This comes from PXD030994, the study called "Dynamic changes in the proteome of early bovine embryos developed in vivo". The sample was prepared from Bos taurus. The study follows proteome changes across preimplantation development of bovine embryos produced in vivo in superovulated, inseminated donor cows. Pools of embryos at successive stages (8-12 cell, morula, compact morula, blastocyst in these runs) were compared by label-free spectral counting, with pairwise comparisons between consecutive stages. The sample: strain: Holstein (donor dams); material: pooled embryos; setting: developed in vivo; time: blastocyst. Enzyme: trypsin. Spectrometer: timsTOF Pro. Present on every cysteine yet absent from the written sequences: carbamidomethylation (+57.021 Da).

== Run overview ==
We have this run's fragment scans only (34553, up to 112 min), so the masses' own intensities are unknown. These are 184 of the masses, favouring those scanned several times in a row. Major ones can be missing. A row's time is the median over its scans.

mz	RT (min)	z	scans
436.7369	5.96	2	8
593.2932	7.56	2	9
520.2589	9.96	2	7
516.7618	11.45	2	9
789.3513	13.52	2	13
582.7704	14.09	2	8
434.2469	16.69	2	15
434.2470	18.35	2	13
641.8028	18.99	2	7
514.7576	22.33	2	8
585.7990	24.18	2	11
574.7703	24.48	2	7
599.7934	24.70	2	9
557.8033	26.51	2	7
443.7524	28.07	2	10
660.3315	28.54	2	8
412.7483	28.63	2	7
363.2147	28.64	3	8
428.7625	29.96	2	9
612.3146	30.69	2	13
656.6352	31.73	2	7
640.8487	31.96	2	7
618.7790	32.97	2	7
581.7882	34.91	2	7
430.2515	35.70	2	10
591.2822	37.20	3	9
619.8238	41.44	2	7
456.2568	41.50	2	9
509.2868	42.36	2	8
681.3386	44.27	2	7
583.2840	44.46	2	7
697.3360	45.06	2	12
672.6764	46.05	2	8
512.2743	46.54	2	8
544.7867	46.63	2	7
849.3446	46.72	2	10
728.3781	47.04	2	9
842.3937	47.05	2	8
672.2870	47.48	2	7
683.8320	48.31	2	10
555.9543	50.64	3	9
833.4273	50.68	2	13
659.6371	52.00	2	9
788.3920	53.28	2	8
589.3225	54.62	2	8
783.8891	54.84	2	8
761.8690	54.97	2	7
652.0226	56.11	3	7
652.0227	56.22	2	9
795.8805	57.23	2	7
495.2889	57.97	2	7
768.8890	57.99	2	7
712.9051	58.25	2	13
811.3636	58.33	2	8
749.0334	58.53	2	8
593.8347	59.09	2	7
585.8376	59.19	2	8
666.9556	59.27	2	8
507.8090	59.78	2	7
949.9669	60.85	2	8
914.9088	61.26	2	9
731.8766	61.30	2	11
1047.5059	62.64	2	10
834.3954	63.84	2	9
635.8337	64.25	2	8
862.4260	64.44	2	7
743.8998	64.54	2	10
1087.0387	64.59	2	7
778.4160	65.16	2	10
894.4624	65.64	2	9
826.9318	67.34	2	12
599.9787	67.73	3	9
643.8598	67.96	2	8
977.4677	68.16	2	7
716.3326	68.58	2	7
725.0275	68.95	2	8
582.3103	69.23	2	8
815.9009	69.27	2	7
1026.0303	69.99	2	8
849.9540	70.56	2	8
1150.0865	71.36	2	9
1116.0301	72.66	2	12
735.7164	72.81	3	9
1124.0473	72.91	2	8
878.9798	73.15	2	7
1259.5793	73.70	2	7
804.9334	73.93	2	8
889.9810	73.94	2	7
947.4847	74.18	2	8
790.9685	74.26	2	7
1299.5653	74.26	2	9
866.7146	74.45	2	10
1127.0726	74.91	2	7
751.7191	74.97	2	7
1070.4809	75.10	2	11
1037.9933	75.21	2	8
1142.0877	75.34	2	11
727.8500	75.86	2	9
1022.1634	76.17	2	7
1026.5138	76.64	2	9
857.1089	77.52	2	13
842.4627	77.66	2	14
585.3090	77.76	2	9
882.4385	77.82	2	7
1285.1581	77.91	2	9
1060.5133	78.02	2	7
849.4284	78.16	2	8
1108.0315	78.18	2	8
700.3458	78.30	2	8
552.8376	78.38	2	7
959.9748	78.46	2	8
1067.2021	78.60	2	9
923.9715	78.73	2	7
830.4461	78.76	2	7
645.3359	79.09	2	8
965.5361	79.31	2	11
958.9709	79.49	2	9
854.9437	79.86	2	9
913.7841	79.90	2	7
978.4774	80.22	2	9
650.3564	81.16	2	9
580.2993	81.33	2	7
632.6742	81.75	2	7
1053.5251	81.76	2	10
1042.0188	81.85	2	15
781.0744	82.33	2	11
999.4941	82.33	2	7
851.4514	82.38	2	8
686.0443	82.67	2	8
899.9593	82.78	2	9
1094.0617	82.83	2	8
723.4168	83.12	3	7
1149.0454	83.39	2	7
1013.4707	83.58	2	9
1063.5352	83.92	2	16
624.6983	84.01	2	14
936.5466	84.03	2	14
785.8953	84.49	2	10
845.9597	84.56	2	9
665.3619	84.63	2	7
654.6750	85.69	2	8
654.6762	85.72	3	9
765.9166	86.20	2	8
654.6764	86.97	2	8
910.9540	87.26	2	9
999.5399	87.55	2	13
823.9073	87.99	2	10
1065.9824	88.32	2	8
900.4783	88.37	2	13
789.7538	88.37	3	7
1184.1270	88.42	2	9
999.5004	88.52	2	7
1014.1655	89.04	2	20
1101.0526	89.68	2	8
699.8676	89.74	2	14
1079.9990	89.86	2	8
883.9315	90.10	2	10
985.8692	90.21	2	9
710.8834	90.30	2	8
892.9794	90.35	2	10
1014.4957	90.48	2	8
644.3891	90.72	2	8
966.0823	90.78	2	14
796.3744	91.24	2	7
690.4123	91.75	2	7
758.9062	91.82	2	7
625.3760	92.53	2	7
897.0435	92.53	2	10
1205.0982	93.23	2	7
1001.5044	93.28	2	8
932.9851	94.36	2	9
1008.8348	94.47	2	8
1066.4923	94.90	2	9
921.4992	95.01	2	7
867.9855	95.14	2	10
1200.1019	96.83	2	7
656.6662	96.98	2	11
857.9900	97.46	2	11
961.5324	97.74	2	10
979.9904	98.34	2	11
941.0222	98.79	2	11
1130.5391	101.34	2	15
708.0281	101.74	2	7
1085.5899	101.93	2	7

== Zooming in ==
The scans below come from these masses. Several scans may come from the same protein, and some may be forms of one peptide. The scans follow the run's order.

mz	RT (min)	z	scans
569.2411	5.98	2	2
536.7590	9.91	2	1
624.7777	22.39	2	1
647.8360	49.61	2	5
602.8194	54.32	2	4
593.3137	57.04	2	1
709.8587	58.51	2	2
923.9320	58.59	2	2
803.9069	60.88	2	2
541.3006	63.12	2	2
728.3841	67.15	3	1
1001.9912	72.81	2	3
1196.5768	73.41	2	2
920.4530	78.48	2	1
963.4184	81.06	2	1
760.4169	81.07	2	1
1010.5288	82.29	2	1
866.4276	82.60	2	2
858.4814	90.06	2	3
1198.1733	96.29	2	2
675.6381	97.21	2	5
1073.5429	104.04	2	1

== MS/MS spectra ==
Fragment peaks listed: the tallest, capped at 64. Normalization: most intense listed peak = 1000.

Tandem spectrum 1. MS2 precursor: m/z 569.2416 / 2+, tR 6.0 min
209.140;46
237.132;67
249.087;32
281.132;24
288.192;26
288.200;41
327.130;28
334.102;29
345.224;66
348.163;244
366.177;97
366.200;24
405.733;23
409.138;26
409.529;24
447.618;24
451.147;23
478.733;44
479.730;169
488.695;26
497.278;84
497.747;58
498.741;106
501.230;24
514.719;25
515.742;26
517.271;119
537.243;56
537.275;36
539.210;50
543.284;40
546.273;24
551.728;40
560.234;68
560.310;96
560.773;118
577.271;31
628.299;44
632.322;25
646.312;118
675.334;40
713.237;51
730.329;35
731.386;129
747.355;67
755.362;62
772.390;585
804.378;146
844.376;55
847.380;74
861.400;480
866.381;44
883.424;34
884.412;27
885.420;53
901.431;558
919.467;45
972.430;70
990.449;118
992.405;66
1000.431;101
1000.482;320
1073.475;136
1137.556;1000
Annotated peaks: 861.400 is y8; 804.378 is y7; 517.271 is y4; 646.312 is y5; 990.449 is y9; 972.430 is y9-H2O; 560.234 is parent-H2O 2+; 747.355 is y6; 537.243 is parent-CH4SO 2+; 844.376 is y8-NH3; 628.299 is y5-H2O; 288.200 is y2; 730.329 is y6-NH3; 249.087 is a2; 334.102 is b3
Interpretation: M(ox)EGGTENDLR
Probability: 0.99

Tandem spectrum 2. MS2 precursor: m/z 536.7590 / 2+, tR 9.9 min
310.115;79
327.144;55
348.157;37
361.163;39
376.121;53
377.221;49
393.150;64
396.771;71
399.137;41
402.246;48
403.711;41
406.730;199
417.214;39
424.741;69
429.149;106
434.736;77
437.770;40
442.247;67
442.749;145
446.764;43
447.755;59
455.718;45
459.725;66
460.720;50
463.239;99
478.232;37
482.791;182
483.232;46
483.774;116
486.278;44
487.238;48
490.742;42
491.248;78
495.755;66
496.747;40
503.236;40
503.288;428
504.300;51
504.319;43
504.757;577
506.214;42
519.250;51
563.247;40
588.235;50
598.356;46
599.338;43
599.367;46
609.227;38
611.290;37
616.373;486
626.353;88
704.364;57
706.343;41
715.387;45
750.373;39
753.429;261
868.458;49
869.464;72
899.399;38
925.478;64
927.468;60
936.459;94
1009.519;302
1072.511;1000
Annotated peaks: 1072.511 is parent; 504.757 is parent-CH4SO 2+; 616.373 is y5; 503.288 is y4; 753.429 is y6; 463.239 is y8 2+; 310.115 is GDH internal; 434.736 is y7 2+; 393.150 is b4-CH4SO; 925.478 is y8; 327.144 is b6-H2O 2+; 377.221 is y6 2+; 868.458 is y7; 402.246 is y3; 598.356 is y5-H2O; 599.338 is y5-NH3
Interpretation: M(ox)GDHLTNLR
Probability: 0.99

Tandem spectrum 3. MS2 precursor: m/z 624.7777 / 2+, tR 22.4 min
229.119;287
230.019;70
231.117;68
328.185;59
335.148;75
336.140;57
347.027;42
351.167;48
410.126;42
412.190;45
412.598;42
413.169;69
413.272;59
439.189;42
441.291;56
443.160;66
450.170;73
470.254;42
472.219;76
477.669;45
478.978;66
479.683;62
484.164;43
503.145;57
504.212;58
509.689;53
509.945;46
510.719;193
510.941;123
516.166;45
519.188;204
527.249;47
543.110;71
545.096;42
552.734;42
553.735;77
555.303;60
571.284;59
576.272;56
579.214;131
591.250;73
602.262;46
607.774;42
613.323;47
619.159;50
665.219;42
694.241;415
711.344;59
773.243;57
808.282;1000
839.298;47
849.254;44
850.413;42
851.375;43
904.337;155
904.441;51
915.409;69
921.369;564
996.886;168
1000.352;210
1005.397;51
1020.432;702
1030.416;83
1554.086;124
Annotated peaks: 808.282 is y6; 1020.432 is y8; 921.369 is y7; 694.241 is y5; 229.119 is b2; 510.719 is y8 2+; 904.337 is y7-NH3; 579.214 is y4; 335.148 is y2; 450.170 is y3; 555.303 is b5; 328.185 is b3
Interpretation: VEVLNDEDCR
Probability: 0.99

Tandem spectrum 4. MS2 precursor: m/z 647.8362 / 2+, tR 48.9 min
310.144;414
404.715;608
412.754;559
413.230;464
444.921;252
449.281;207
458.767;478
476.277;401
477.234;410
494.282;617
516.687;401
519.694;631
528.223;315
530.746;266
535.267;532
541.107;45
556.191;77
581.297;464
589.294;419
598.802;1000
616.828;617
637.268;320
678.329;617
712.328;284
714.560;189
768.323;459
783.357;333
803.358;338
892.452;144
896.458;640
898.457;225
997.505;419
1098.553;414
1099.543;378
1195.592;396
Annotated peaks: 896.458 is y7; 589.294 is y10-H2O 2+; 997.505 is y8; 1098.553 is y9; 477.234 is LAEY internal; 1195.592 is y10; 783.357 is y6; 712.328 is y5
Interpretation: VPTTLAEYCIK
Probability: 0.99

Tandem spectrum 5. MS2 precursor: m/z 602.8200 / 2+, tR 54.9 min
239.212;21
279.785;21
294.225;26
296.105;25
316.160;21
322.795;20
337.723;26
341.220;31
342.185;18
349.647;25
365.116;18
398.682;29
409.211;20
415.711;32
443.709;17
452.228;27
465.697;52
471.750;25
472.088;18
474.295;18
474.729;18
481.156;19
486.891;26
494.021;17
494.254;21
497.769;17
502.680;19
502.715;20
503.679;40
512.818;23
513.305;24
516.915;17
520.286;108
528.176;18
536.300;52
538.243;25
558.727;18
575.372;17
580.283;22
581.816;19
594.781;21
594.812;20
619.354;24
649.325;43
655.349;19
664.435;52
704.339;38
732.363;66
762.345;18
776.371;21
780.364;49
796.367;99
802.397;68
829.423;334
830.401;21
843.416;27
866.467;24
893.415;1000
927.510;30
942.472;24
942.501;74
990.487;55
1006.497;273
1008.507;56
Annotated peaks: 893.415 is y7; 1006.497 is y8; 520.286 is y4; 796.367 is y6; 942.501 is y8-CH4SO; 732.363 is y6-CH4SO; 649.325 is y5; 398.682 is y6 2+; 316.160 is y5-H2O 2+
Interpretation: VVLPM(ox)EMTIR
Probability: 0.99

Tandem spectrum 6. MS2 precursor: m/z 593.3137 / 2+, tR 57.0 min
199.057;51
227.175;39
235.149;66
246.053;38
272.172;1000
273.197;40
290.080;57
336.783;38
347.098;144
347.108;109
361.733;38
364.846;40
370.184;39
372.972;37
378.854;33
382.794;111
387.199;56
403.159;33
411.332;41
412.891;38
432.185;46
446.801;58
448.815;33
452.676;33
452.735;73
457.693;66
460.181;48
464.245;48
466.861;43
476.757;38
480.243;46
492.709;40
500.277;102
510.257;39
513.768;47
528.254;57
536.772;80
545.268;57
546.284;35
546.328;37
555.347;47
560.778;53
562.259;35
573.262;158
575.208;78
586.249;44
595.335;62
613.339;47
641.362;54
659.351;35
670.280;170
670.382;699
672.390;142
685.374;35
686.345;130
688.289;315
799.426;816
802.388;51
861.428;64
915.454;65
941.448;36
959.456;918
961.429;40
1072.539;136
Annotated peaks: 272.172 is y2; 959.456 is y8; 799.426 is b7; 670.382 is y6; 573.262 is b5; 347.098 is CEG internal; 1072.539 is y9; 686.345 is b6; 500.277 is y4; 536.772 is y9 2+; 290.080 is CE internal; 528.254 is y9-NH3 2+; 545.268 is a5; 387.199 is b3; 460.181 is LCEG internal; 480.243 is y8 2+; 227.175 is b2; 941.448 is y8-H2O; 403.159 is LCE internal
Interpretation: LLCEGLLDPR
Probability: 0.99

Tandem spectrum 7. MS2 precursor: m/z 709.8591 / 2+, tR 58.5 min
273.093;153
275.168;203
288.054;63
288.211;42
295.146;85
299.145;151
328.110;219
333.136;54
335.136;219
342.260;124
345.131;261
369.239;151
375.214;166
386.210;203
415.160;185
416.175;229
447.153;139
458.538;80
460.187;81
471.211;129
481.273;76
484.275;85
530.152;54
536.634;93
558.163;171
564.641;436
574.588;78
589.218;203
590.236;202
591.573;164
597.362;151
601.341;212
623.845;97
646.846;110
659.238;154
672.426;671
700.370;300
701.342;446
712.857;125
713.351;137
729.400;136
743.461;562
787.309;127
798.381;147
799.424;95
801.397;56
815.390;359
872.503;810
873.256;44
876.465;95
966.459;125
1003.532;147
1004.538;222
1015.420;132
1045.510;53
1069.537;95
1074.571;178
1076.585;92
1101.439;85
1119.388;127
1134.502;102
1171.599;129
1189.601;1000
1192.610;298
Annotated peaks: 1189.601 is y11; 872.503 is y8; 672.426 is y6; 743.461 is y7; 701.342 is parent-NH3 2+; 416.175 is b4; 328.110 is b3-NH3; 1074.571 is y10; 375.214 is y3; 659.238 is b6-NH3; 1003.532 is y9; 447.153 is DAME internal; 1171.599 is y11-H2O
Interpretation: TQDAMEAALLVEK
Probability: 0.99

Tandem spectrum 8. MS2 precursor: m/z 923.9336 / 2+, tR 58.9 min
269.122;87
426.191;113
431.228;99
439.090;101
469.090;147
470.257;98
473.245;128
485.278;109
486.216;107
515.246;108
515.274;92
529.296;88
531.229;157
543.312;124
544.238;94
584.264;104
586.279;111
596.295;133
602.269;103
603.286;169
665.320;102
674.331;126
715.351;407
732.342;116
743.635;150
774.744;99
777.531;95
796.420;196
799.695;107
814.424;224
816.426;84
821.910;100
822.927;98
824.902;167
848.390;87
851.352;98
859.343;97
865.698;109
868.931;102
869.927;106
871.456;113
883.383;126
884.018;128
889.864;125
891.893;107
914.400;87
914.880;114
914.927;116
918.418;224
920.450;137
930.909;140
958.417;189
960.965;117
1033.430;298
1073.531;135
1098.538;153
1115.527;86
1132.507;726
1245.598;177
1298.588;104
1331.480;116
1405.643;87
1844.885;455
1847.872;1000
Annotated peaks: 1132.507 is y10; 715.351 is b8; 1033.430 is y9; 918.418 is y8; 814.424 is b9; 796.420 is b9-H2O; 1245.598 is y11; 531.229 is b6; 732.342 is y6; 914.927 is parent-H2O 2+; 426.191 is b5-H2O; 584.264 is b7-H2O; 1298.588 is y12-H2O; 602.269 is b7; 1115.527 is b12
Interpretation: AEATASALVDADADLEER
Probability: 0.90

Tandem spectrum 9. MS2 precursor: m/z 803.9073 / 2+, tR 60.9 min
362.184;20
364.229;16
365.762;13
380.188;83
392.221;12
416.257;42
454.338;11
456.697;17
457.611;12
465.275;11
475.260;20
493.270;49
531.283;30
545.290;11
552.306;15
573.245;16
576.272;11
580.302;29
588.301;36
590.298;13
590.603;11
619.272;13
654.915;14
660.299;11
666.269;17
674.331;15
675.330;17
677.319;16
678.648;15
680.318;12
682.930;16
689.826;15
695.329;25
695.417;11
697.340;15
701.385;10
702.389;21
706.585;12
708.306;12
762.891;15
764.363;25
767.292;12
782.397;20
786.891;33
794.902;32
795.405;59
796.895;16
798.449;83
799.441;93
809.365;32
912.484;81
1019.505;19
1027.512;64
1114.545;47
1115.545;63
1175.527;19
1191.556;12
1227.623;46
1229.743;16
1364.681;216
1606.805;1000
Annotated peaks: 1606.805 is parent; 1364.681 is y13; 380.188 is b3; 798.449 is y8; 912.484 is y9; 1027.512 is y10; 1115.545 is y11 M+1; 795.405 is parent-NH3 2+; 493.270 is b4; 1114.545 is y11; 1227.623 is y12; 416.257 is y4; 588.301 is y6; 794.902 is parent-H2O 2+; 809.365 is b7; 531.283 is y5; 580.302 is b5; 695.329 is b6; 475.260 is b4-H2O; 362.184 is b3-H2O; 1019.505 is b9; 677.319 is b6-H2O; 364.229 is LHL internal; 674.331 is y13-NH3 2+; 552.306 is a5; 1191.556 is b11; 465.275 is a4; 660.299 is b13 2+; 701.385 is y7
Interpretation: ELHLSDNPLGDAGLR
Probability: 0.99

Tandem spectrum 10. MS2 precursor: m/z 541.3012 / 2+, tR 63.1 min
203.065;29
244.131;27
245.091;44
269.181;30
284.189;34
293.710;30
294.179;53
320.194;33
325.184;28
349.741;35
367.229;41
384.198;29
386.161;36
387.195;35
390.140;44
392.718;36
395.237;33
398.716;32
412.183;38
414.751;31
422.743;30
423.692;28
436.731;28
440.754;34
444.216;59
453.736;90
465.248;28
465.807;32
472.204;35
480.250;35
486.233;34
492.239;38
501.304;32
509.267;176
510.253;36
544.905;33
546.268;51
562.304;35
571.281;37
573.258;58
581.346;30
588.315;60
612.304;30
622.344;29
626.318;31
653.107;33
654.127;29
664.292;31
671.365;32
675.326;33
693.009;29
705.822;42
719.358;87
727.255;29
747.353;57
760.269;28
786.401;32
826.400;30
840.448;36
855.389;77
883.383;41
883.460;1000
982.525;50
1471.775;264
Annotated peaks: 883.460 is y7; 509.267 is y4; 719.358 is y6-NH3; 294.179 is y2; 982.525 is y8; 492.239 is y4-NH3; 622.344 is y5
Interpretation: VVFNLNTFK
Probability: 0.99

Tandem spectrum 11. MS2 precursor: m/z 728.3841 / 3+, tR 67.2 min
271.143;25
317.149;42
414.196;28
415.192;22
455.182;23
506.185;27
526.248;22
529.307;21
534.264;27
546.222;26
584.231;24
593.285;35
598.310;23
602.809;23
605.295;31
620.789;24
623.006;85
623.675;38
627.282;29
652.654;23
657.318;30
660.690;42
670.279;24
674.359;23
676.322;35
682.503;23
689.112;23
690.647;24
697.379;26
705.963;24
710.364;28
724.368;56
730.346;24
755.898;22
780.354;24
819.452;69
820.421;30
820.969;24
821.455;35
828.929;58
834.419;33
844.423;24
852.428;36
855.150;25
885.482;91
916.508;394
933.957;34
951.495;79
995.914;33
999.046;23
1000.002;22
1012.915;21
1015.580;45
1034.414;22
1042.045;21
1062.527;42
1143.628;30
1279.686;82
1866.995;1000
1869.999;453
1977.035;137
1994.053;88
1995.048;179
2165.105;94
Annotated peaks: 1866.995 is y18; 916.508 is y8; 1995.048 is y19; 1977.035 is y19-H2O; 885.482 is y17 2+; 623.006 is y18 3+; 819.452 is y7; 828.929 is y16 2+; 1015.580 is y9; 317.149 is b3; 820.421 is y16-NH3 2+; 657.318 is b6-NH3; 1143.628 is y11; 414.196 is b4; 674.359 is b6
Interpretation: TSQPLFTGAHGAVPPAYEVLK
Probability: 0.90

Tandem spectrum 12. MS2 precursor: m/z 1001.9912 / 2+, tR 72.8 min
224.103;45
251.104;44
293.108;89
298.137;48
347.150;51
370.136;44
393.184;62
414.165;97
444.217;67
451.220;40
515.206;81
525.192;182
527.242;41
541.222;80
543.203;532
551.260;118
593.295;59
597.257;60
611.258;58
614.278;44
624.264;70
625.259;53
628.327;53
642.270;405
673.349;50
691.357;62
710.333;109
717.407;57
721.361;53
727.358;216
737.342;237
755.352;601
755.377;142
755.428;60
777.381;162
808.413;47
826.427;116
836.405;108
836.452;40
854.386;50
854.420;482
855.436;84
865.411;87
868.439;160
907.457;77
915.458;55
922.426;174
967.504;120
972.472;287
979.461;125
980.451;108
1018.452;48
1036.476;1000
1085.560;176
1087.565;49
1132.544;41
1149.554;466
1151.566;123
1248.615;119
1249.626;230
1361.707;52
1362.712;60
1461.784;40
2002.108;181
Annotated peaks: 1036.476 is y12; 755.352 is b6; 543.203 is b4; 854.420 is b7; 1149.554 is y13; 642.270 is b5; 972.472 is y12-CH4SO; 737.342 is b6-H2O; 727.358 is a6; 525.192 is b4-H2O; 1085.560 is y13-CH4SO; 922.426 is y10; 868.439 is y18-NH3 2+; 979.461 is y11; 967.504 is b8; 1248.615 is y14; 551.260 is y5; 826.427 is a7; 836.405 is b7-H2O; 414.165 is b3; 293.108 is YE internal; 865.411 is y9; 515.206 is a4; 624.264 is b5-H2O; 1362.712 is y15 M+1; 915.458 is y11-CH4SO; 721.361 is y7; 1361.707 is y15; 1018.452 is y12-H2O; 614.278 is a5; 251.104 is b2; 1132.544 is y13-NH3
Interpretation: SYYEVLVLGGGSGGISM(ox)AAR
Probability: 0.99

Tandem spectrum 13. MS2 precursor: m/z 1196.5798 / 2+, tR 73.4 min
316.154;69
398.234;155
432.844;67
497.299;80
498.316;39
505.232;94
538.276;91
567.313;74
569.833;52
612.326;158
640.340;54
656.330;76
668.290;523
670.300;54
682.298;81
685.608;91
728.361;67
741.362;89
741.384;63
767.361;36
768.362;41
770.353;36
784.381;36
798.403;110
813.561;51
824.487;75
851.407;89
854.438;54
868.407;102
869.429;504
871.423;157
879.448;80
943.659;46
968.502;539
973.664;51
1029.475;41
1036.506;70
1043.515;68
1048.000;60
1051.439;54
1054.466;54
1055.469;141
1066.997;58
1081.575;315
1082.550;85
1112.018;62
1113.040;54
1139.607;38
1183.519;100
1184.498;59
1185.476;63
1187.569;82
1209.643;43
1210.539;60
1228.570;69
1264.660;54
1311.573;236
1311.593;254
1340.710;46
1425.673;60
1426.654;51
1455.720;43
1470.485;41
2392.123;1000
Annotated peaks: 968.502 is b10; 668.290 is y6; 869.429 is b9; 1081.575 is b11; 1311.573 is y13; 612.326 is b6; 398.234 is b4; 798.403 is b8; 868.407 is y8; 1183.519 is y11; 505.232 is y5; 851.407 is b9-H2O; 1187.569 is parent-H2O 2+; 497.299 is b5; 316.154 is y3-NH3; 1054.466 is y10; 1209.643 is b13; 767.361 is y7
Interpretation: AVQVVDDAAVLGAEDATVYGDSAR
Probability: 0.99

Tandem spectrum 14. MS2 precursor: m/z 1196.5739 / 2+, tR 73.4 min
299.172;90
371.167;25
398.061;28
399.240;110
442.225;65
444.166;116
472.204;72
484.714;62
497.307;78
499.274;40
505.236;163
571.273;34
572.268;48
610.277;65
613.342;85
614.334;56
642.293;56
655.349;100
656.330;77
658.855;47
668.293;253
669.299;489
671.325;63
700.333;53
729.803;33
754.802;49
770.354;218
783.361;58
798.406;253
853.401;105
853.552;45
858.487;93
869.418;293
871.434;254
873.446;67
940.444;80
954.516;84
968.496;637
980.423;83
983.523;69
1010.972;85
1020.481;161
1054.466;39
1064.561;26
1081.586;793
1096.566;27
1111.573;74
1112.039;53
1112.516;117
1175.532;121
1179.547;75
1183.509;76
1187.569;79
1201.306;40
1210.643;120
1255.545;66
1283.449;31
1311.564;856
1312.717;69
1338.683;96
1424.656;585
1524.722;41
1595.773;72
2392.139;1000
Same precursor as scan 13 and at about the same time. Shared peaks include that scan's b9, b10, b11, y5, y6, y10, y11 and y13.
Annotated peaks: 2392.139 is parent; 1311.564 is y13; 1081.586 is b11; 968.496 is b10; 1424.656 is y14; 869.418 is b9; 668.293 is y6; 798.406 is b8; 505.236 is y5; 1338.683 is b14; 299.172 is b3; 1187.569 is parent-H2O 2+; 497.307 is b5; 1183.509 is y11; 442.225 is QVVD internal; 1524.722 is b16; 1054.466 is y10; 1064.561 is b11-NH3
Interpretation: AVQVVDDAAVLGAEDATVYGDSAR
Probability: 0.90

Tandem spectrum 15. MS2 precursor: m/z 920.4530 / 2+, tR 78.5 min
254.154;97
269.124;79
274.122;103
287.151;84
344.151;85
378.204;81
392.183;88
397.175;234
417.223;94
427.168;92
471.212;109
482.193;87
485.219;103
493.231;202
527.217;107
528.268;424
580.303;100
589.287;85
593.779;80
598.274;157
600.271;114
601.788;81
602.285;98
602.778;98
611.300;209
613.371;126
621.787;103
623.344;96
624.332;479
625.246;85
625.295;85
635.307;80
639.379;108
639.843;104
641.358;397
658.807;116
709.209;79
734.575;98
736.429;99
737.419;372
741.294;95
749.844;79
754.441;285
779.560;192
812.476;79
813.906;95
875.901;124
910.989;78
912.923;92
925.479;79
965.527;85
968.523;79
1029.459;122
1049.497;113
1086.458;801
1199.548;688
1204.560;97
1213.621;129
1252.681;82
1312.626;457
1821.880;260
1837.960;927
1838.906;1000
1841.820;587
Annotated peaks: 1086.458 is y9; 1199.548 is y10; 624.332 is b6-NH3; 1312.626 is y11; 528.268 is b5; 641.358 is b6; 737.419 is b7-NH3; 754.441 is b7; 397.175 is b4-H2O; 493.231 is y4-NH3; 1029.459 is y8; 600.271 is y10 2+; 274.122 is CL internal; 736.429 is b7-H2O; 623.344 is b6-H2O; 392.183 is y3-NH3; 625.295 is y5; 344.151 is NTQ internal; 269.124 is b3-H2O; 925.479 is b9-NH3
Interpretation: ANTQLLLGMCLDTYAR
Probability: 0.90

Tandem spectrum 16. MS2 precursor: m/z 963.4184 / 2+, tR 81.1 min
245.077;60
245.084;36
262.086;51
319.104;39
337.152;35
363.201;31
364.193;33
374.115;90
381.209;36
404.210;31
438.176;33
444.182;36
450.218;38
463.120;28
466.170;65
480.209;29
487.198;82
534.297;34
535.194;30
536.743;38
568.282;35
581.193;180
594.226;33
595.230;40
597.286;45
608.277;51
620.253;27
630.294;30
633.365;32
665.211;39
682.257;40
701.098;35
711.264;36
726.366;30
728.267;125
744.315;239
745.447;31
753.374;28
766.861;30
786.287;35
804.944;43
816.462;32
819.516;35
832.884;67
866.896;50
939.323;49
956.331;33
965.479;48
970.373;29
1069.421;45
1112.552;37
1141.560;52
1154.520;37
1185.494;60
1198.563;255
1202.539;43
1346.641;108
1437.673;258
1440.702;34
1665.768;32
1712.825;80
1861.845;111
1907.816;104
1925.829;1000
Annotated peaks: 1925.829 is parent; 1198.563 is y11; 744.315 is y6; 581.193 is b5; 728.267 is b6; 832.884 is y15 2+; 466.170 is b4; 1141.560 is y10; 262.086 is b2; 939.323 is b9-NH3; 1069.421 is b10; 597.286 is y5; 319.104 is b3; 450.218 is y4; 956.331 is b9; 438.176 is a4
Interpretation: TCGFDFGGNIIM(ox)FSTDK
Probability: 0.99

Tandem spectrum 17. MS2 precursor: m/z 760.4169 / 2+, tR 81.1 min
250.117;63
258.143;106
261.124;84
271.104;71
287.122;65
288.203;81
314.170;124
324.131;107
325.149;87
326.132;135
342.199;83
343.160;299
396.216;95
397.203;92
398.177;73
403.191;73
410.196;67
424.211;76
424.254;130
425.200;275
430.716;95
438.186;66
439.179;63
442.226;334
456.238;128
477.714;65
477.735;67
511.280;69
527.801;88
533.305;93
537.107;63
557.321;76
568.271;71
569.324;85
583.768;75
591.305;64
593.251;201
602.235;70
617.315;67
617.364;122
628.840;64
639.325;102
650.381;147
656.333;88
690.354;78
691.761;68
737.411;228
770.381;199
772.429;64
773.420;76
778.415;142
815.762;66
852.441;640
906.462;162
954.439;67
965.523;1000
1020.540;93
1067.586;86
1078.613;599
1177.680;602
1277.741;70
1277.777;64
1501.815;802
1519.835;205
Annotated peaks: 965.523 is y8; 852.441 is y7; 1177.680 is y10; 1078.613 is y9; 442.226 is b4; 343.160 is b3; 425.200 is b4-NH3; 737.411 is y6; 1519.835 is parent; 650.381 is y5; 326.132 is b3-NH3; 314.170 is DVV internal; 325.149 is b3-H2O; 342.199 is ILD internal; 424.211 is b4-H2O
Interpretation: QDVVILDSLNYIK
Probability: 0.99

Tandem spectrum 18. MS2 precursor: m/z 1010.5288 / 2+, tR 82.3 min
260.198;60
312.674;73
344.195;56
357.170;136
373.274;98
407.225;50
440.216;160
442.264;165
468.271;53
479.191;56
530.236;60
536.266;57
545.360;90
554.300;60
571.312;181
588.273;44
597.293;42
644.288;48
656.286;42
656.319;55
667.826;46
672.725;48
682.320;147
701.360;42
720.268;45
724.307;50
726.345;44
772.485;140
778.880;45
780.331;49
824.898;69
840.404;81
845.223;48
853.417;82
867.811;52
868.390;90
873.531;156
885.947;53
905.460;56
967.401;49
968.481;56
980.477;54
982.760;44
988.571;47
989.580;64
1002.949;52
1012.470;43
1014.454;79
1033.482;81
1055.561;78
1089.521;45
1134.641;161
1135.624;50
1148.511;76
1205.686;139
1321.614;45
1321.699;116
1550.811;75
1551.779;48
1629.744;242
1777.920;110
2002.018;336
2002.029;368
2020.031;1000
Annotated peaks: 2020.031 is parent; 1629.744 is b15-H2O; 571.312 is b5; 1134.641 is y10; 873.531 is y8; 772.485 is y7; 1205.686 is y11; 357.170 is b3; 1777.920 is y16; 373.274 is y3; 868.390 is b8-H2O; 545.360 is y5; 1033.482 is b9; 1550.811 is y14; 260.198 is y2
Interpretation: IENLTEDAFNTQVTALIK
Probability: 0.99

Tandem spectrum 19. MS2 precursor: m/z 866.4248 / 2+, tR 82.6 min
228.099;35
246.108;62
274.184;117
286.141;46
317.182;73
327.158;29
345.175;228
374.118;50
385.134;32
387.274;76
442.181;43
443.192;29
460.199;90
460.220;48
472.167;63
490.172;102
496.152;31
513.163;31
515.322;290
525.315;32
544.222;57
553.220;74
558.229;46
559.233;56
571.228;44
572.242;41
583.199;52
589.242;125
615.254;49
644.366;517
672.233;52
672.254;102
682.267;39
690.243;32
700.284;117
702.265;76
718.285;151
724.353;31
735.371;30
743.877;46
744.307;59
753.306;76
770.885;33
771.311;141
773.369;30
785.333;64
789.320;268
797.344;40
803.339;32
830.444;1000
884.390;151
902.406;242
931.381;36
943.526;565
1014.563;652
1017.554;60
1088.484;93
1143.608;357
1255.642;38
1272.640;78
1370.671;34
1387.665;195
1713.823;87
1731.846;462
Annotated peaks: 830.444 is y6; 1014.563 is y8; 943.526 is y7; 644.366 is y5; 1731.846 is parent; 1143.608 is y9; 515.322 is y4; 789.320 is b8; 902.406 is b9; 345.175 is b4; 1387.665 is y11; 718.285 is b7; 884.390 is b9-H2O; 771.311 is b8-H2O; 589.242 is b6; 274.184 is y2; 700.284 is b7-H2O; 1088.484 is b10; 460.199 is b5; 1272.640 is y10; 387.274 is y3; 317.182 is a4; 246.108 is b3; 374.118 is DEE internal; 743.877 is y12 2+; 571.228 is b6-H2O; 1255.642 is y10-NH3; 228.099 is b3-H2O; 1370.671 is y11-NH3; 770.885 is y13-NH3 2+; 735.371 is y12-NH3 2+; 327.158 is b4-H2O
Interpretation: SSAVDEEALWEQLVR
Probability: 0.99

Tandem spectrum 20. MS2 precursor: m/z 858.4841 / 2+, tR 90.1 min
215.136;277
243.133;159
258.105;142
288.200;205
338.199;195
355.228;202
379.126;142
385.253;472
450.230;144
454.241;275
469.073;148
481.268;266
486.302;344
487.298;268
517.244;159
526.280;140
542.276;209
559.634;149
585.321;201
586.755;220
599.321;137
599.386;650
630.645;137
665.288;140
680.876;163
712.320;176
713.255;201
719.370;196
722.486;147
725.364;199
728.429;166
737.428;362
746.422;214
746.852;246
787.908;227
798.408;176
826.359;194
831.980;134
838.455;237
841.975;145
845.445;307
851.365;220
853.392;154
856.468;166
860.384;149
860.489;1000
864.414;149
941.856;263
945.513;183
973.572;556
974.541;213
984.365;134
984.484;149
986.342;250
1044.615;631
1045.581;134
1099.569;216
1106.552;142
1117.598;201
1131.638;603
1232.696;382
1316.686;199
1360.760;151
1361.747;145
Annotated peaks: 860.489 is y7; 599.386 is y5; 1044.615 is y9; 1131.638 is y10; 973.572 is y8; 385.253 is y3; 1232.696 is y11; 737.428 is y13 2+; 486.302 is y4; 215.136 is a2; 487.298 is y8 2+; 838.455 is b8-H2O; 1099.569 is b10-H2O; 288.200 is y2; 585.321 is b5; 1117.598 is b10; 338.199 is b3-H2O; 728.429 is y13-H2O 2+; 856.468 is b8; 680.876 is y12 2+; 243.133 is b2; 1360.760 is y12
Interpretation: ELIQTSALNFLTPLR
Probability: 0.99

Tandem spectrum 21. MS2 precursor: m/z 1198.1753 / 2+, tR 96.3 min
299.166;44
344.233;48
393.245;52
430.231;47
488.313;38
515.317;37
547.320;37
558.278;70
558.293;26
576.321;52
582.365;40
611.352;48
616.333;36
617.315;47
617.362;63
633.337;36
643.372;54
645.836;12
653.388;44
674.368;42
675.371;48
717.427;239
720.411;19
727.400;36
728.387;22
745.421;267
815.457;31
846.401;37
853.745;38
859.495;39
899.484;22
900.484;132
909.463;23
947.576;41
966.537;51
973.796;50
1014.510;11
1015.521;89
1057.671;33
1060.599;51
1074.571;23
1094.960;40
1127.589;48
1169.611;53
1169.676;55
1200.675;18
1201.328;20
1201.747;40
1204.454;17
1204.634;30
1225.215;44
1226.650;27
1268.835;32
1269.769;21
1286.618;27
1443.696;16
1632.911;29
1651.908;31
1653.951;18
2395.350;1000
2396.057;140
Annotated peaks: 745.421 is b7; 617.362 is y5; 1169.676 is b11; 966.537 is y18-NH3 2+; 1127.589 is y10; 674.368 is y6; 488.313 is y4; 727.400 is b7-H2O; 1632.911 is y15-H2O; 1226.650 is y11; 558.293 is b5-NH3; 728.387 is b7-NH3; 899.484 is y8; 1014.510 is y9
Interpretation: LYGIQGIPTLIVLDPQGEVITR
Probability: 0.90

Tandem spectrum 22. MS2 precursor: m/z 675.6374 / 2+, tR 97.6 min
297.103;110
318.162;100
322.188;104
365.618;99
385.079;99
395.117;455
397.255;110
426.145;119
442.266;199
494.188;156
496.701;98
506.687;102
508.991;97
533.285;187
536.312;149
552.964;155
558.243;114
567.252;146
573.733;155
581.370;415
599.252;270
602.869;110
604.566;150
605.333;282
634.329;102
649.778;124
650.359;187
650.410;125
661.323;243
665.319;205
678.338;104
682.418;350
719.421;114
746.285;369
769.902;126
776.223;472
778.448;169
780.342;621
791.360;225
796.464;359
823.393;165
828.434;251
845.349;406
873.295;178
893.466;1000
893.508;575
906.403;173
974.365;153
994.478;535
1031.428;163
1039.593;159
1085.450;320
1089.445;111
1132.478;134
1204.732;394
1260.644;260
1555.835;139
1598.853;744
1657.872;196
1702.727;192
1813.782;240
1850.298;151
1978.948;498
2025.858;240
Annotated peaks: no ion series assigned
Interpretation: unknown

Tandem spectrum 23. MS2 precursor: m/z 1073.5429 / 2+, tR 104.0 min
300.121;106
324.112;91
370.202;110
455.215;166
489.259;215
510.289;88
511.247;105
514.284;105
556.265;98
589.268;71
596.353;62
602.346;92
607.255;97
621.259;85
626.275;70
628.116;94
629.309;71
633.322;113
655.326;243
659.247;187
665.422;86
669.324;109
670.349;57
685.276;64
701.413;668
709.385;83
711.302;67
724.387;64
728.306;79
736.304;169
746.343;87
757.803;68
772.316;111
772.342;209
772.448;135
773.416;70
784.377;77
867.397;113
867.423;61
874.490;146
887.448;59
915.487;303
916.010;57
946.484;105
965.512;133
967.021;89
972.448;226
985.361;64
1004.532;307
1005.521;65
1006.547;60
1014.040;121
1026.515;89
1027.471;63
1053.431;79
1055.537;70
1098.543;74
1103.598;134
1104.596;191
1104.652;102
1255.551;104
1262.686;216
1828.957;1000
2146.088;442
Annotated peaks: 1828.957 is y17; 701.413 is y6; 2146.088 is parent; 1004.532 is y9; 655.326 is PDELLS internal; 972.448 is b9; 489.259 is y4; 772.342 is b7; 659.247 is b6; 772.448 is y7; 1103.598 is y10; 965.512 is y18 2+; 867.397 is b8-H2O; 300.121 is b3-H2O; 602.346 is y5
Interpretation: DTTPDELLSAVMTAVLQDVK
Probability: 0.99

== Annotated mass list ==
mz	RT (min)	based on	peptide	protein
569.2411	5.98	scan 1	M(ox)EGGTENDLR	SRRT
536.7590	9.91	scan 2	M(ox)GDHLTNLR	FTL
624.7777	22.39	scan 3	VEVLNDEDCR	NXN
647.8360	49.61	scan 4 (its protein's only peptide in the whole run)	VPTTLAEYCIK	UBE2R2 (rests on one peptide)
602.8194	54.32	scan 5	VVLPM(ox)EMTIR	MT-CO2
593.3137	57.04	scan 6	LLCEGLLDPR	RNH1
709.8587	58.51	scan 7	TQDAMEAALLVEK	FTL
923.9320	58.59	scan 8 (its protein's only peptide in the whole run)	AEATASALVDADADLEER	CHMP2A (rests on one peptide)
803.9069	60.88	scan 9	ELHLSDNPLGDAGLR	RNH1
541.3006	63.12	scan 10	VVFNLNTFK	ITGA2
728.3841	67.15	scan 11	TSQPLFTGAHGAVPPAYEVLK	Uncharacterized protein LOC777594 (Q3ZBV6)
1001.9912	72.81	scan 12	SYYEVLVLGGGSGGISM(ox)AAR	SQOR
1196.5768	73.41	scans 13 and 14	AVQVVDDAAVLGAEDATVYGDSAR	KTI12
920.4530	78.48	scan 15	ANTQLLLGMCLDTYAR	TTC19
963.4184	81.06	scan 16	TCGFDFGGNIIM(ox)FSTDK	EIF3I
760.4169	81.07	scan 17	QDVVILDSLNYIK	KTI12
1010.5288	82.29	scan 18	IENLTEDAFNTQVTALIK	NRDC
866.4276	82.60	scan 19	SSAVDEEALWEQLVR	AGT
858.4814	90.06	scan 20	ELIQTSALNFLTPLR	SH3GLB1
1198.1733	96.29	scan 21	LYGIQGIPTLIVLDPQGEVITR	NXN
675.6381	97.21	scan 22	not assigned	-
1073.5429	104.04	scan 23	DTTPDELLSAVMTAVLQDVK	ACAA1

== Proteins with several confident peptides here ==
- Scans 2 and 7: 2 peptides of Ferritin light chain (FTL, O46415). These scans cover residues 93-105 and 145-153 of its 175 residues.
- Scans 3 and 21: 2 peptides of Nucleoredoxin (NXN, A6QLU8). These scans cover residues 269-290 and 294-303 of its 435 residues.
- Scans 6 and 9: 2 peptides of Ribonuclease inhibitor (RNH1, A0AAA9SSX1). These scans cover residues 186-210 of its 530 residues.
- Scans 13, 14 and 17: 2 peptides of Protein KTI12 homolog (KTI12, Q148I5). These scans cover residues 31-54 and 73-85 of its 354 residues.